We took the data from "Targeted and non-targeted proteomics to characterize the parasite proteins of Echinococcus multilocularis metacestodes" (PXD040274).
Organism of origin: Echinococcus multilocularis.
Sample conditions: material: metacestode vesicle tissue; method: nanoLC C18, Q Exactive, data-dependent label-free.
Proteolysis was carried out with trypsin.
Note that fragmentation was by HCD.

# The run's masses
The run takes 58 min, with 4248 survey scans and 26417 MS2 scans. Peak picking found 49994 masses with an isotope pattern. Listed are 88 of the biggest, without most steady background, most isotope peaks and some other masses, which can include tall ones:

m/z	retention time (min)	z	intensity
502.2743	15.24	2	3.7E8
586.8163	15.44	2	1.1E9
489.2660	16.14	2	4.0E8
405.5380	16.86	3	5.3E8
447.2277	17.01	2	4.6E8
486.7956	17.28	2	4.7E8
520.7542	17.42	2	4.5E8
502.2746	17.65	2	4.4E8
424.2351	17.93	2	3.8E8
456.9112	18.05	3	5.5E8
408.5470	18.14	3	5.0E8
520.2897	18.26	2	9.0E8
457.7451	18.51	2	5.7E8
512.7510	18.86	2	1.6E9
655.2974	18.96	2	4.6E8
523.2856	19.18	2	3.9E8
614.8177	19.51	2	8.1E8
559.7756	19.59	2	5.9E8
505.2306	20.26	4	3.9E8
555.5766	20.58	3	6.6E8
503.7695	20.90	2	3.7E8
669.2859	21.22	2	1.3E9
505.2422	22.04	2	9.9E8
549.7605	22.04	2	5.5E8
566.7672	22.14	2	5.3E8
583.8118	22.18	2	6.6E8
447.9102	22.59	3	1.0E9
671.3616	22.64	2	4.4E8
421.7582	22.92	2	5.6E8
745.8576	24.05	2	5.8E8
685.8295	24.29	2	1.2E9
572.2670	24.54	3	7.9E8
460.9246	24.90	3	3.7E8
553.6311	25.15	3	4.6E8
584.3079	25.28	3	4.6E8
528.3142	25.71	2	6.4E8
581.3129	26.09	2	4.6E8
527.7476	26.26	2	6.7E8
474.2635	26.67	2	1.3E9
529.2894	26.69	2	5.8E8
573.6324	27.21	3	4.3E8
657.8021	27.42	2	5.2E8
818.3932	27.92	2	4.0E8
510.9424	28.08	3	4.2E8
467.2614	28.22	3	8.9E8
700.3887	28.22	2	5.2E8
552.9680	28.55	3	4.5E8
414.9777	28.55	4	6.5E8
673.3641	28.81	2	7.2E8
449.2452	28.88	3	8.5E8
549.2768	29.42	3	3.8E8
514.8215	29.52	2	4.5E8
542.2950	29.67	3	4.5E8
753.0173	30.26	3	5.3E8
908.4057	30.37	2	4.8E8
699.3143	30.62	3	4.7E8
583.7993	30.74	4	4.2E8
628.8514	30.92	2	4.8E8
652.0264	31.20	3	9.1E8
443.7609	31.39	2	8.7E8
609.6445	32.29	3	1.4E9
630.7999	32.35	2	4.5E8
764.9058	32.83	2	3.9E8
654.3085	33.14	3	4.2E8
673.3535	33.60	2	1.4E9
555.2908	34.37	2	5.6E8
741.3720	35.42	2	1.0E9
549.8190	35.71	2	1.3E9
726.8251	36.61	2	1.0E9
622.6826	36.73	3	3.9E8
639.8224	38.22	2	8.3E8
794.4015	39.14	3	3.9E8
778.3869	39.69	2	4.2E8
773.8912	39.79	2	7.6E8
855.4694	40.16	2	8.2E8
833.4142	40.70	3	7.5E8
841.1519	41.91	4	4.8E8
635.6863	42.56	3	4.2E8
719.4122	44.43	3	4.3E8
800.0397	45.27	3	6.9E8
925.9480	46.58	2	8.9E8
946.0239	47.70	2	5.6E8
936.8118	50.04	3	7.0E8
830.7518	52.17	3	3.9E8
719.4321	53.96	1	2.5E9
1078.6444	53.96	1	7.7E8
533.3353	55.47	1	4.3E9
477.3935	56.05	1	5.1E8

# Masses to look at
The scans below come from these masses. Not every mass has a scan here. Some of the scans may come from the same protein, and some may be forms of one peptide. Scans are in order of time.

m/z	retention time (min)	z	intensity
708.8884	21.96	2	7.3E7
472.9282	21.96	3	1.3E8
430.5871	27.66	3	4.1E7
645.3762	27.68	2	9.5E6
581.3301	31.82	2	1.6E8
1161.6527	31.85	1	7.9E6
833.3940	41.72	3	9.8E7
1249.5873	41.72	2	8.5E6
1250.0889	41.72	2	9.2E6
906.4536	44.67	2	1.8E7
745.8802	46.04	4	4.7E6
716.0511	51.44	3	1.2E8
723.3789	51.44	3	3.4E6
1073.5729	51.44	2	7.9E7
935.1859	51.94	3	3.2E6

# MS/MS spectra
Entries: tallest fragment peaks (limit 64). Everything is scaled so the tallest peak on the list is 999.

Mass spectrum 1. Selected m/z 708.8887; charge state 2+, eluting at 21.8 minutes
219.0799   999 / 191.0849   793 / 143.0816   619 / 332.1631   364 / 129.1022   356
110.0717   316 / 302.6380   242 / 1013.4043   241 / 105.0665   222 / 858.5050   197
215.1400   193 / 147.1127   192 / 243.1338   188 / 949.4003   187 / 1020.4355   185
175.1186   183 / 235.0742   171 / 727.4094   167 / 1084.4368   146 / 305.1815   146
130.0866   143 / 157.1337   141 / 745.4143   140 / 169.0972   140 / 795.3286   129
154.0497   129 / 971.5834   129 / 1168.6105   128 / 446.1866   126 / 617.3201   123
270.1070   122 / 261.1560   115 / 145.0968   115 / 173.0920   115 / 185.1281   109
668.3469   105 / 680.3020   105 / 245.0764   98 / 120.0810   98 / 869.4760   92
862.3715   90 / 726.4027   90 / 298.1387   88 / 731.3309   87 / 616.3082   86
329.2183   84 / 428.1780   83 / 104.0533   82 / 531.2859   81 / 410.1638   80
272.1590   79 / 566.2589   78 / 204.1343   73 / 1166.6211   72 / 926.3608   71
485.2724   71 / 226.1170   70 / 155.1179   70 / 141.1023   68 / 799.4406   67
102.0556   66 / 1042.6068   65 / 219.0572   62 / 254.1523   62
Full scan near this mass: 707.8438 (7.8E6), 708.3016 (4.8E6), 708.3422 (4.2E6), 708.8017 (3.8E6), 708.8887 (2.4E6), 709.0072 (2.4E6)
Identified fragments:
mz,ion
147.1127,y1 +K
261.1560,y2 +N
617.3201,y5 +DQL
745.4143,y6 +K
858.5050,y7 +I
971.5834,y8 +I
1042.6068,y9 +A
173.0920,b2 +AT
446.1866,b5 +DSA
129.1022,y1-H2O
130.0866,y1-NH3
485.2724,y4-NH3
727.4094,y6-H2O
270.1070,b3-H2O
428.1780,b5-H2O
145.0968,a2
Best candidate: ATDSAIIKDQLNK 99%
Protein: UTP--glucose-1-phosphate uridylyltransferase (EmuJ_000843500, A0A068Y7S5)

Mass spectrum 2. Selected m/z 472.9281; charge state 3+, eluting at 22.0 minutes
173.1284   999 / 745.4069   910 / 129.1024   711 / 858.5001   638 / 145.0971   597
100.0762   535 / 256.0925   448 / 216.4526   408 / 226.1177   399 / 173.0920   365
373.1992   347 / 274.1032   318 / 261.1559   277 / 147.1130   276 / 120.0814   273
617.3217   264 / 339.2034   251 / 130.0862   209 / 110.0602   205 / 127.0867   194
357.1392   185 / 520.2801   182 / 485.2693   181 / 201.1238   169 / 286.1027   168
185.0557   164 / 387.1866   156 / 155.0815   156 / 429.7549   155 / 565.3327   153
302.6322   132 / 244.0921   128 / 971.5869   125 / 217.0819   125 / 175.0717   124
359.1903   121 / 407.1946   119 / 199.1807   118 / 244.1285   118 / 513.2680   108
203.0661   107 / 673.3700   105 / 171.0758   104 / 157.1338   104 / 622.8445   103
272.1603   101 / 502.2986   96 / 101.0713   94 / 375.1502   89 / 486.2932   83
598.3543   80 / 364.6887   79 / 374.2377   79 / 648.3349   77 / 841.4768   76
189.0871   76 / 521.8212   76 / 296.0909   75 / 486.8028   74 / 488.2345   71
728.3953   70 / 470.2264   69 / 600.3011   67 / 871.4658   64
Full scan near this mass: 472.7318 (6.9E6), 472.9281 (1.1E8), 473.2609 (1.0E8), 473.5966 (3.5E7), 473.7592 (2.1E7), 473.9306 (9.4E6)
The same neutral mass as scan 1, in a different charge state and at about the same time. Shared peaks include scan 1's b2, y1, y2, y5, y6, y7 and y8.
Identified fragments:
mz,ion
147.1130,y1 +K
261.1559,y2 +N
374.2377,y3 +L
502.2986,y4 +Q
617.3217,y5 +D
745.4069,y6 +K
858.5001,y7 +I
429.7549,y7^2+
971.5869,y8 +I
486.2932,y8^2+
521.8212,y9^2+ +A
565.3327,y10^2+ +S
622.8445,y11^2+ +D
673.3700,y12^2+ +T
173.0920,b2 +AT
375.1502,b4 +DS
129.1024,y1-H2O
130.0862,y1-NH3
244.1285,y2-NH3
485.2693,y4-NH3
600.3011,y5-NH3
728.3953,y6-NH3
841.4768,y7-NH3
155.0815,b2-H2O
357.1392,b4-H2O
513.2680,b10-H2O^2+
145.0971,a2
175.0717,DS-CO internal
185.0557,DS-H2O internal
189.0871,TD-CO internal
203.0661,DS internal
217.0819,TD internal
244.0921,DQ internal
256.0925,DSA-H2O internal
272.1603,SAI internal
274.1032,DSA internal
387.1866,DSAI internal
101.0713,immonium Q
Best candidate: ATDSAIIKDQLNK 99%
Protein: UTP--glucose-1-phosphate uridylyltransferase (EmuJ_000843500, A0A068Y7S5)

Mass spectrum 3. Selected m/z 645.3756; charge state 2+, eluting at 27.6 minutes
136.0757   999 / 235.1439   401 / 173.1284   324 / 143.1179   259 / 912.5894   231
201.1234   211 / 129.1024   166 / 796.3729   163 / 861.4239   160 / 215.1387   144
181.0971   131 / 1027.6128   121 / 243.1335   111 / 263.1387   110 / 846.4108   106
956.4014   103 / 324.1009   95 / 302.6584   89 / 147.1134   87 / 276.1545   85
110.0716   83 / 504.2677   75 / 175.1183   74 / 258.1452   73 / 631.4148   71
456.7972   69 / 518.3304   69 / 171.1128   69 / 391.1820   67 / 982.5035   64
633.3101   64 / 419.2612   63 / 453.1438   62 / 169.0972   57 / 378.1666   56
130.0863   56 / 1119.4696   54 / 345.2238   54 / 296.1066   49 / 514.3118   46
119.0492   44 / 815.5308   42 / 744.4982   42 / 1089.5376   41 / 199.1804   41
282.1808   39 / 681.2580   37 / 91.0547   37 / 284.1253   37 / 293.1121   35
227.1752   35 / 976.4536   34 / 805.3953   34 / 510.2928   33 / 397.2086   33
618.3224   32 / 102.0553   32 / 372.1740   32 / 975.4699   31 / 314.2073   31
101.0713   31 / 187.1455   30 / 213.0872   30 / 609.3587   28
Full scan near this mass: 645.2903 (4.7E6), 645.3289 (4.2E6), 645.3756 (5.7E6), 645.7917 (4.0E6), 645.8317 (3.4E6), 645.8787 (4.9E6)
Identified fragments:
mz,ion
147.1134,y1 +K
419.2612,y4 +GSK
518.3304,y5 +V
631.4148,y6 +L
744.4982,y7 +L
815.5308,y8 +A
912.5894,y9 +P
456.7972,y9^2+
1027.6128,y10 +D
514.3118,y10^2+
263.1387,b2 +YV
378.1666,b3 +D
129.1024,y1-H2O
130.0863,y1-NH3
235.1439,a2
282.1808,PAL internal
284.1253,DPA internal
397.2086,DPAL internal
136.0757,immonium Y
Best candidate: YVDPALLVGSKK 99%
Protein: UTP--glucose-1-phosphate uridylyltransferase (EmuJ_000843500, A0A068Y7S5)

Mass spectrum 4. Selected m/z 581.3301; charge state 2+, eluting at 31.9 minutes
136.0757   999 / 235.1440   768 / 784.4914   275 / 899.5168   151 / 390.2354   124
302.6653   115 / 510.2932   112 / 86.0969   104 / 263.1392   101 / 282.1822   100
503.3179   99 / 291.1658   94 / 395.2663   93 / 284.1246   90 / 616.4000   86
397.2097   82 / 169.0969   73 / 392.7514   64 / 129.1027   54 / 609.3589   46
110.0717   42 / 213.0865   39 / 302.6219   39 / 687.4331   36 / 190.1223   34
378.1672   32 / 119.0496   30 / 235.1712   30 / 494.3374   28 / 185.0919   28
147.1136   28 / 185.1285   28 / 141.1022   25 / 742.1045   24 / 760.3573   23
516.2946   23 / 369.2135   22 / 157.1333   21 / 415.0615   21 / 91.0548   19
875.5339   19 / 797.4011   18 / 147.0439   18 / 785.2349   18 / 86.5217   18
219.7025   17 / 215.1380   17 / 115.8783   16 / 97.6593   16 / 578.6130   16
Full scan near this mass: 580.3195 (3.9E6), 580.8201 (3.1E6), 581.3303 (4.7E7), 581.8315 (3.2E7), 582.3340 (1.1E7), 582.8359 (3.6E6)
Relative to scan 3, this peptide measures about 128.09 Da lighter. Shared peaks include that scan's b2, b3 and y1. Moved by the same mass: that scan's y4 to 291.1658 (y3 here), y5 to 390.2354 (y4 here), y6 to 503.3179 (y5 here), y7 to 616.4000 (y6 here), y8 to 687.4331 (y7 here).
Identified fragments:
mz,ion
147.1136,y1 +K
291.1658,y3 +GS
390.2354,y4 +V
503.3179,y5 +L
616.4000,y6 +L
687.4331,y7 +A
784.4914,y8 +P
392.7514,y8^2+
899.5168,y9 +D
263.1392,b2 +YV
378.1672,b3 +D
129.1027,y1-H2O
235.1440,a2
141.1022,PA-CO internal
157.1333,AL-CO internal
169.0969,PA internal
185.0919,DP-CO internal
185.1285,AL internal
213.0865,DP internal
282.1822,PAL internal
284.1246,DPA internal
395.2663,PALL internal
397.2097,DPAL internal
86.0969,immonium L/I
136.0757,immonium Y
Best candidate: YVDPALLVGSK 99%
Protein: UTP--glucose-1-phosphate uridylyltransferase (EmuJ_000843500, A0A068Y7S5)

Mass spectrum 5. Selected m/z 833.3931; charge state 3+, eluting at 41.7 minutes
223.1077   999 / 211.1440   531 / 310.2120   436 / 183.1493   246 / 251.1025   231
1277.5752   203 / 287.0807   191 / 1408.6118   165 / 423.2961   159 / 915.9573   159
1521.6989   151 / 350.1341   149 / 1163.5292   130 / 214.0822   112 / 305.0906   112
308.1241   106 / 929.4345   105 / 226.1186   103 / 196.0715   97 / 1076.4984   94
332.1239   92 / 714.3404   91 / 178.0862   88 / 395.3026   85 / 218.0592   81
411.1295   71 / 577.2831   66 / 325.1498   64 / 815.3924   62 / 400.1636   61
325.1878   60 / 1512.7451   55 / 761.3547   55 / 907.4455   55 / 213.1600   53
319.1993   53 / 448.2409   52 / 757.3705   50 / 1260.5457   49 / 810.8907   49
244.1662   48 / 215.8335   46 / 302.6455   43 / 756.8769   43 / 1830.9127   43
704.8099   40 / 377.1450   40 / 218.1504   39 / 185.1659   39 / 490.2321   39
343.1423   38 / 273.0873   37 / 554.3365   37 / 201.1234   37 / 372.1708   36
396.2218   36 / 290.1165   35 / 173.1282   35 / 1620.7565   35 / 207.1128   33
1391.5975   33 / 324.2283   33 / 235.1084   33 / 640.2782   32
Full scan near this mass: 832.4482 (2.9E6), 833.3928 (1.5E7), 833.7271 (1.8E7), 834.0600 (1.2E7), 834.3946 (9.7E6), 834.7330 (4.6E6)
Identified fragments:
mz,ion
218.1504,y2 +AK
319.1993,y3 +T
448.2409,y4 +E
577.2831,y5 +E
714.3404,y6 +H
815.3924,y7 +T
929.4345,y8 +N
1076.4984,y9 +F
1163.5292,y10 +S
1277.5752,y11 +N
1408.6118,y12 +M
704.8099,y12^2+
1521.6989,y13 +L
761.3547,y13^2+
1620.7565,y14 +V
810.8907,y14^2+
1830.9127,y16 +PL
915.9573,y16^2+
251.1025,b2 +SY
308.1241,b3 +G
201.1234,y2-NH3
1260.5457,y11-NH3
1391.5975,y12-NH3
907.4455,y16-NH3^2+
290.1165,b3-H2O
223.1077,a2
183.1493,IP-CO internal
185.1659,LV-CO internal
207.1128,SF-CO internal
211.1440,IP internal
213.1600,LV internal
218.0592,GC(cam) internal
235.1084,SF internal
287.0807,GC(cam)S-H2O internal
305.0906,GC(cam)S internal
310.2120,PLV internal
324.2283,IPL internal
423.2961,IPLV internal
554.3365,PLVLM internal
Best candidate: SYGC(cam)SIPLVLMNSFNTHEETAK 99%
Protein: UTP--glucose-1-phosphate uridylyltransferase (EmuJ_000843500, A0A068Y7S5)

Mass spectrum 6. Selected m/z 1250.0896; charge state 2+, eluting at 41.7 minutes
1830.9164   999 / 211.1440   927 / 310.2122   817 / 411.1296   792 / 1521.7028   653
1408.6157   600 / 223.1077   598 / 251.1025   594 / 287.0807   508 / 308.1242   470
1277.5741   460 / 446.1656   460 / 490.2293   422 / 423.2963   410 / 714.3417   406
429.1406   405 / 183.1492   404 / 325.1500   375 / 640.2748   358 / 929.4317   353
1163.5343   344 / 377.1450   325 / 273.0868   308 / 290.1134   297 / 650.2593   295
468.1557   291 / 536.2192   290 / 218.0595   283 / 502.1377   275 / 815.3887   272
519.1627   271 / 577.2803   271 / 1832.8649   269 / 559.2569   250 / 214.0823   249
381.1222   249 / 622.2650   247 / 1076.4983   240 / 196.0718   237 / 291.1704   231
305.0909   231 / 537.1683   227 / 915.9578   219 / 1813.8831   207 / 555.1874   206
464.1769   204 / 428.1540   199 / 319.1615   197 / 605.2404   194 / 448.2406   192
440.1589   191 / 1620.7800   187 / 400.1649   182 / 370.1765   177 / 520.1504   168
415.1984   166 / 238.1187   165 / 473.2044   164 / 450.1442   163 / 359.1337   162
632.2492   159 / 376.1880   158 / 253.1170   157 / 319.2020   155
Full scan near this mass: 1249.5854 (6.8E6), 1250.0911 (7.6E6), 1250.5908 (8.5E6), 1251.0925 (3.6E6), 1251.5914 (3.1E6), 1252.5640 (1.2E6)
Identified fragments:
mz,ion
448.2406,y4
577.2803,y5 +E
714.3417,y6 +H
815.3887,y7 +T
929.4317,y8 +N
1076.4983,y9 +F
1163.5343,y10 +S
1277.5741,y11 +N
1408.6157,y12 +M
1521.7028,y13 +L
1620.7800,y14 +V
1830.9164,y16 +PL
915.9578,y16^2+
251.1025,b2 +SY
308.1242,b3 +G
468.1557,b4 +C(cam)
555.1874,b5 +S
1813.8831,y16-NH3
290.1134,b3-H2O
450.1442,b4-H2O
650.2593,b6-H2O
223.1077,a2
440.1589,a4
183.1492,IP-CO internal
211.1440,IP internal
218.0595,GC(cam) internal
287.0807,GC(cam)S-H2O internal
305.0909,GC(cam)S internal
310.2122,PLV internal
381.1222,YGC(cam) internal
423.2963,IPLV internal
Best candidate: SYGC(cam)SIPLVLMNSFNTHEETAK selected as M+1 99%
Protein: UTP--glucose-1-phosphate uridylyltransferase (EmuJ_000843500, A0A068Y7S5)

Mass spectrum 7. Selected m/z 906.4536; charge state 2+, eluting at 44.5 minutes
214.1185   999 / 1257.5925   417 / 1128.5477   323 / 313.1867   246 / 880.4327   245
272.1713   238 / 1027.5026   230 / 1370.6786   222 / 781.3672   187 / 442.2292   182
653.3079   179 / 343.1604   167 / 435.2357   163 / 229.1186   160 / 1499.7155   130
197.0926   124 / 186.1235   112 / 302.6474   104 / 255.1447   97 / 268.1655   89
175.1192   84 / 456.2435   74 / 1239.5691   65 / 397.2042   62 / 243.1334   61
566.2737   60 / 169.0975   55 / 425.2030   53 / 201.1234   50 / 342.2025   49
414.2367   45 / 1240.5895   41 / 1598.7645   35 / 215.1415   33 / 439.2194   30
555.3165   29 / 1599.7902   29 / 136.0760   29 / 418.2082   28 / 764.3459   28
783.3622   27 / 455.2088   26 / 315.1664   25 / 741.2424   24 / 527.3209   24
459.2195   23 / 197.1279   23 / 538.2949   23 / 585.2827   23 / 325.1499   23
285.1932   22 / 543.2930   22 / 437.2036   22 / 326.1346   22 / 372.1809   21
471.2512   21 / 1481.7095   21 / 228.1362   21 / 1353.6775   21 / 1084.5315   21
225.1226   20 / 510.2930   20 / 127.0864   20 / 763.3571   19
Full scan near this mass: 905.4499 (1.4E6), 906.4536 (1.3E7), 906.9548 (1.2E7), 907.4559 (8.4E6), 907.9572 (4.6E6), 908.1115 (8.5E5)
Identified fragments:
mz,ion
175.1192,y1 +R
272.1713,y2 +P
435.2357,y3 +Y
566.2737,y4 +M
653.3079,y5 +S
781.3672,y6 +Q
880.4327,y7 +V
1027.5026,y8 +F
1128.5477,y9 +T
1257.5925,y10 +E
1370.6786,y11 +I
1499.7155,y12 +E
214.1185,b2 +VN
313.1867,b3 +V
442.2292,b4 +E
555.3165,b5 +I
255.1447,y2-NH3
418.2082,y3-NH3
763.3571,y6-H2O
764.3459,y6-NH3
1481.7095,y12-H2O
197.0926,b2-NH3
425.2030,b4-NH3
186.1235,a2
285.1932,a3
414.2367,a4
527.3209,a5
201.1234,VE-CO internal
225.1226,EI-H2O internal
228.1362,VQ internal
229.1186,VE internal
243.1334,EI internal
315.1664,VQS internal
325.1499,NVE-H2O internal
342.2025,VEI internal
343.1604,NVE internal
456.2435,NVEI internal
136.0760,immonium Y
Best candidate: VNVEIETFVQSMYPR 99%
Protein: UTP--glucose-1-phosphate uridylyltransferase (EmuJ_000843500, A0A068Y7S5)

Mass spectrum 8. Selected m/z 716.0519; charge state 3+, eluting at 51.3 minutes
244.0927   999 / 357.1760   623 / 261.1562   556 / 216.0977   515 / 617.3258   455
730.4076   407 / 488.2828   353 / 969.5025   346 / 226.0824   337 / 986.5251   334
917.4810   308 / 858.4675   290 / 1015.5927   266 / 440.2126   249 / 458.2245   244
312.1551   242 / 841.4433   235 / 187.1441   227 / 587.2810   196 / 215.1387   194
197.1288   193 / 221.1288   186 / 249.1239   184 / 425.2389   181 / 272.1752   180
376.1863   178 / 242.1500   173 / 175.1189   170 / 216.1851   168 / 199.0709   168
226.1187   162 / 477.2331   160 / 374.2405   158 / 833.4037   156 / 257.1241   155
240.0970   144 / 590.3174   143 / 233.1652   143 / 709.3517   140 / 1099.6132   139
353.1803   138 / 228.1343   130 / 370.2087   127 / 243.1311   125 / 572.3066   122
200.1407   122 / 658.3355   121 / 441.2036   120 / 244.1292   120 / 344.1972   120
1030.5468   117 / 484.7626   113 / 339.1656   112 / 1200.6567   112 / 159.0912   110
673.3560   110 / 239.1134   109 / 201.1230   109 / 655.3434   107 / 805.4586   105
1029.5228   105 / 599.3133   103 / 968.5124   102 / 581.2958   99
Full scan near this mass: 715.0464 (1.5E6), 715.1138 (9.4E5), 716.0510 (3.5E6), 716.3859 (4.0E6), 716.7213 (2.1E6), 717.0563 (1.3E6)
Identified fragments:
mz,ion
261.1562,y2 +NK
374.2405,y3 +L
488.2828,y4 +N
617.3258,y5 +E
730.4076,y6 +I
858.4675,y7 +Q
986.5251,y8 +Q
1099.6132,y9 +I
1200.6567,y10 +T
244.0927,b2 +NE
357.1760,b3 +L
458.2245,b4 +T
833.4037,b7 +FLD
244.1292,y2-NH3
599.3133,y5-H2O
841.4433,y7-NH3
968.5124,y8-H2O
969.5025,y8-NH3
484.7626,y8-H2O^2+
226.0824,b2-H2O
339.1656,b3-H2O
440.2126,b4-H2O
587.2810,b5-H2O
1029.5228,b9-H2O
216.0977,a2
187.1441,LT-CO internal
197.1288,LT-H2O internal
200.1407,NL-CO internal
215.1387,LT internal
221.1288,TF-CO internal
228.1343,NL internal
242.1500,IQ internal
249.1239,TF internal
257.1241,QQ internal
370.2087,IQQ internal
376.1863,FLD internal
477.2331,TFLD internal
Best candidate: NELTFLDLTIQQIENLNK 99%
Protein: UTP--glucose-1-phosphate uridylyltransferase (EmuJ_000843500, A0A068Y7S5)

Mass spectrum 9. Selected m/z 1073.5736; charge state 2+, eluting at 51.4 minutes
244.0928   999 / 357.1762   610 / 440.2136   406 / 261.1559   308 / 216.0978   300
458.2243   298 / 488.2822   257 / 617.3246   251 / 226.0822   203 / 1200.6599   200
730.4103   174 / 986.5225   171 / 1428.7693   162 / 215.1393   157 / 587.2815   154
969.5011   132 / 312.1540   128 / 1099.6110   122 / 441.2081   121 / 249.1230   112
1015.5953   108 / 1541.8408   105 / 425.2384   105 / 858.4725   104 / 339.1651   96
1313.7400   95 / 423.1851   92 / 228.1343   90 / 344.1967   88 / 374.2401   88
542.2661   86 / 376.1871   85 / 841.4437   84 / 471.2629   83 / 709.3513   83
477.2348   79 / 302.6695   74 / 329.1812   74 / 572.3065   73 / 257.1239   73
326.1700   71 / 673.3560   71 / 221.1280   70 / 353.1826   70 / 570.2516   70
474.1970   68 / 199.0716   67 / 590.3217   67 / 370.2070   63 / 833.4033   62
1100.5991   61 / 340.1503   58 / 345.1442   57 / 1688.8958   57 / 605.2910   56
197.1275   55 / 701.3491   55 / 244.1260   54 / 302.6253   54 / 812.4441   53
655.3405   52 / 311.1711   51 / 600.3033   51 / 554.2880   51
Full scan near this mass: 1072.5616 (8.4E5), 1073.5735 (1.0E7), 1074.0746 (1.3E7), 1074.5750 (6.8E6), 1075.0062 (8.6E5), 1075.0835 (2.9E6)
Same neutral mass as scan 8, at another charge and at about the same time. The peaks in common include that scan's y3, y4, y5, y6, y7, y8, y9 and y10.
Identified fragments:
mz,ion
261.1559,y2 +NK
374.2401,y3 +L
488.2822,y4 +N
617.3246,y5 +E
730.4103,y6 +I
858.4725,y7 +Q
986.5225,y8 +Q
1099.6110,y9 +I
1200.6599,y10 +T
1313.7400,y11 +L
1428.7693,y12 +D
1541.8408,y13 +L
244.0928,b2 +NE
357.1762,b3 +L
458.2243,b4 +T
605.2910,b5 +F
833.4033,b7 +LD
244.1260,y2-NH3
600.3033,y5-NH3
841.4437,y7-NH3
969.5011,y8-NH3
226.0822,b2-H2O
339.1651,b3-H2O
340.1503,b3-NH3
440.2136,b4-H2O
587.2815,b5-H2O
701.3491,b6-NH3
216.0978,a2
329.1812,a3
197.1275,LT-H2O internal
215.1393,LT internal
221.1280,TF-CO internal
228.1343,NL internal
249.1230,TF internal
257.1239,QQ internal
370.2070,IQQ internal
376.1871,FLD internal
477.2348,TFLD internal
Best candidate: NELTFLDLTIQQIENLNK 99%
Protein: UTP--glucose-1-phosphate uridylyltransferase (EmuJ_000843500, A0A068Y7S5)

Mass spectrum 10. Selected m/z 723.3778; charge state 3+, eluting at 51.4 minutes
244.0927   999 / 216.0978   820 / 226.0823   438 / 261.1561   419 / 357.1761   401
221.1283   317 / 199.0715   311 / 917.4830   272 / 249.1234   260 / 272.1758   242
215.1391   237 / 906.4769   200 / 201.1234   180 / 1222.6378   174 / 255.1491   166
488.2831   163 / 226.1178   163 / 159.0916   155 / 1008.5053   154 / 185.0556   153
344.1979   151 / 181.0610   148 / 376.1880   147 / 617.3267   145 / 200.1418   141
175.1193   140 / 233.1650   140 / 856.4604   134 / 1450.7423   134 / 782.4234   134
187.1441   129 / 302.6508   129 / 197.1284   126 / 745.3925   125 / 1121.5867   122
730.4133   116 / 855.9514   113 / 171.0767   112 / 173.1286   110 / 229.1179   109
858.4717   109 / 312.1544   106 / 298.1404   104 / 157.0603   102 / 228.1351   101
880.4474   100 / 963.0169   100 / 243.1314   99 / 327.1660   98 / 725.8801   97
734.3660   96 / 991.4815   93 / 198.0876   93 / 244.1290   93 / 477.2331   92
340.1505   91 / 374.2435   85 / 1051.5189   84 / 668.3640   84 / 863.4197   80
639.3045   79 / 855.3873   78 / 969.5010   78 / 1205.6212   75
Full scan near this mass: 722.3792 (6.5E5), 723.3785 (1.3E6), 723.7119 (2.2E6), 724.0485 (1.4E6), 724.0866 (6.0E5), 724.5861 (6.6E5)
Compared with scan 8, this peptide measures about 21.98 Da heavier. Recurring here: that scan's b2, b3, y2, y3 and y4. Shifted by that mass: that scan's y5 to 639.3045, y7 to 880.4474, y8 to 1008.5053, y9 to 1121.5867, y10 to 1222.6378.
Identified fragments:
mz,ion
261.1561,y2 +NK
374.2435,y3 +L
488.2831,y4 +N
639.3045,y5 +E(na)
880.4474,y7 +QI
1008.5053,y8 +Q
1121.5867,y9 +I
1222.6378,y10 +T
668.3640,y11^2+ +L
1450.7423,y12 +D
725.8801,y12^2+
782.4234,y13^2+ +L
855.9514,y14^2+ +F
906.4769,y15^2+ +T
963.0169,y16^2+ +L
244.0927,b2 +NE
357.1761,b3 +L
244.1290,y2-NH3
863.4197,y7-NH3
991.4815,y8-NH3
1205.6212,y10-NH3
226.0823,b2-H2O
340.1505,b3-NH3
216.0978,a2
187.1441,LT-CO internal
197.1284,LT-H2O internal
201.1234,LD-CO internal
215.1391,LT internal
221.1283,TF-CO internal
228.1351,NL internal
229.1179,LD internal
243.1314,EL internal
249.1234,TF internal
376.1880,FLD internal
477.2331,TFLD internal
856.4604,y14^2+ isotope
Best candidate: NELTFLDLTIQQIENLNK and a sodium ion in place of a proton (+21.982 Da), position not fixed by the fragments 90%
Protein: UTP--glucose-1-phosphate uridylyltransferase (EmuJ_000843500, A0A068Y7S5)

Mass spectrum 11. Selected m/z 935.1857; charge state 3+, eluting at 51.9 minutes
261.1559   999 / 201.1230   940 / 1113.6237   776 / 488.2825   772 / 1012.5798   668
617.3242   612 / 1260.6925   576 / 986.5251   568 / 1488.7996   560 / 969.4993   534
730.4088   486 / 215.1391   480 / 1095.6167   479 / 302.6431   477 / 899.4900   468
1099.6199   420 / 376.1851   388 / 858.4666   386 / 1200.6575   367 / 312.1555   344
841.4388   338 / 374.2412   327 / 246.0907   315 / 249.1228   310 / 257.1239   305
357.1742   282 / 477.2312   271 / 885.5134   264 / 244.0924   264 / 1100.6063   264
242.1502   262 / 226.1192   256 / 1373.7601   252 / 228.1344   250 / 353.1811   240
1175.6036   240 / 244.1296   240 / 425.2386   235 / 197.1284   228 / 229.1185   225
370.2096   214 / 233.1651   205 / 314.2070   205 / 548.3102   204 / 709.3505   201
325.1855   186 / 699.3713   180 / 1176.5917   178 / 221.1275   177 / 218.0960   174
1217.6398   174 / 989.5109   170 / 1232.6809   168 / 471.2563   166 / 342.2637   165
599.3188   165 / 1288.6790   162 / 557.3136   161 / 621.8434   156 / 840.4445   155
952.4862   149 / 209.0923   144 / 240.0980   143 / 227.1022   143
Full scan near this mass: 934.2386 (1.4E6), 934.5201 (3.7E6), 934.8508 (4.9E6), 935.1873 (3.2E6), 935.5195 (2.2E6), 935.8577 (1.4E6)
Identified fragments:
mz,ion
261.1559,y2 +NK
374.2412,y3 +L
488.2825,y4 +N
617.3242,y5 +E
730.4088,y6 +I
858.4666,y7 +Q
986.5251,y8 +Q
1200.6575,y10 +TI
201.1230,b2 +SL
314.2070,b3 +I
899.4900,b8
1012.5798,b9 +L
1113.6237,b10 +T
557.3136,b10^2+
1260.6925,b11 +F
1488.7996,b13 +LD
244.1296,y2-NH3
471.2563,y4-NH3
599.3188,y5-H2O
841.4388,y7-NH3
969.4993,y8-NH3
1095.6167,b10-H2O
548.3102,b10-H2O^2+
621.8434,b11-H2O^2+
197.1284,LT-H2O internal
215.1391,LT internal
221.1275,TF-CO internal
228.1344,NL internal
229.1185,LD internal
242.1502,IQ internal
244.0924,NE internal
249.1228,TF internal
257.1239,QQ internal
357.1742,NEL internal
370.2096,IQQ internal
376.1851,FLD internal
477.2312,TFLD internal
Best candidate: SLISVRNELTFLDLTIQQIENLNK selected as M+2 99%
Protein: UTP--glucose-1-phosphate uridylyltransferase (EmuJ_000843500, A0A068Y7S5)

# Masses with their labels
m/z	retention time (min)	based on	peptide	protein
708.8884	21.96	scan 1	ATDSAIIKDQLNK	UTP--glucose-1-phosphate uridylyltransferase (A0A068Y7S5)
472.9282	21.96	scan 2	ATDSAIIKDQLNK	UTP--glucose-1-phosphate uridylyltransferase (A0A068Y7S5)
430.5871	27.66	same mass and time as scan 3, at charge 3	YVDPALLVGSKK	UTP--glucose-1-phosphate uridylyltransferase (A0A068Y7S5)
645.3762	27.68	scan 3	YVDPALLVGSKK	UTP--glucose-1-phosphate uridylyltransferase (A0A068Y7S5)
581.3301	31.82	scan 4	YVDPALLVGSK	UTP--glucose-1-phosphate uridylyltransferase (A0A068Y7S5)
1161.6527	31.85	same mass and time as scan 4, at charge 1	YVDPALLVGSK	UTP--glucose-1-phosphate uridylyltransferase (A0A068Y7S5)
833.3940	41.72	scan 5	SYGC(cam)SIPLVLMNSFNTHEETAK	UTP--glucose-1-phosphate uridylyltransferase (A0A068Y7S5)
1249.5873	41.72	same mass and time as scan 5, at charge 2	SYGC(cam)SIPLVLMNSFNTHEETAK	UTP--glucose-1-phosphate uridylyltransferase (A0A068Y7S5)
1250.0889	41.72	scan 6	SYGC(cam)SIPLVLMNSFNTHEETAK selected as M+1	UTP--glucose-1-phosphate uridylyltransferase (A0A068Y7S5)
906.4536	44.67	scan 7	VNVEIETFVQSMYPR	UTP--glucose-1-phosphate uridylyltransferase (A0A068Y7S5)
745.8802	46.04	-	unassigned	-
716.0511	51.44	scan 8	NELTFLDLTIQQIENLNK	UTP--glucose-1-phosphate uridylyltransferase (A0A068Y7S5)
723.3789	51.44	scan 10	NELTFLDLTIQQIENLNK and a sodium ion in place of a proton (+21.982 Da), position not fixed by the fragments	UTP--glucose-1-phosphate uridylyltransferase (A0A068Y7S5)
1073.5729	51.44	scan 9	NELTFLDLTIQQIENLNK	UTP--glucose-1-phosphate uridylyltransferase (A0A068Y7S5)
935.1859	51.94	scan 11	SLISVRNELTFLDLTIQQIENLNK selected as M+2	UTP--glucose-1-phosphate uridylyltransferase (A0A068Y7S5)

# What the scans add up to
- Scans 1, 2, 3, 4, 5, 6, 7, 8, 9, 10 and 11: 7 peptides of UTP--glucose-1-phosphate uridylyltransferase (EmuJ_000843500, A0A068Y7S5). These scans cover residues 81-93, 114-159, 167-181 and 193-204 of its 507 residues.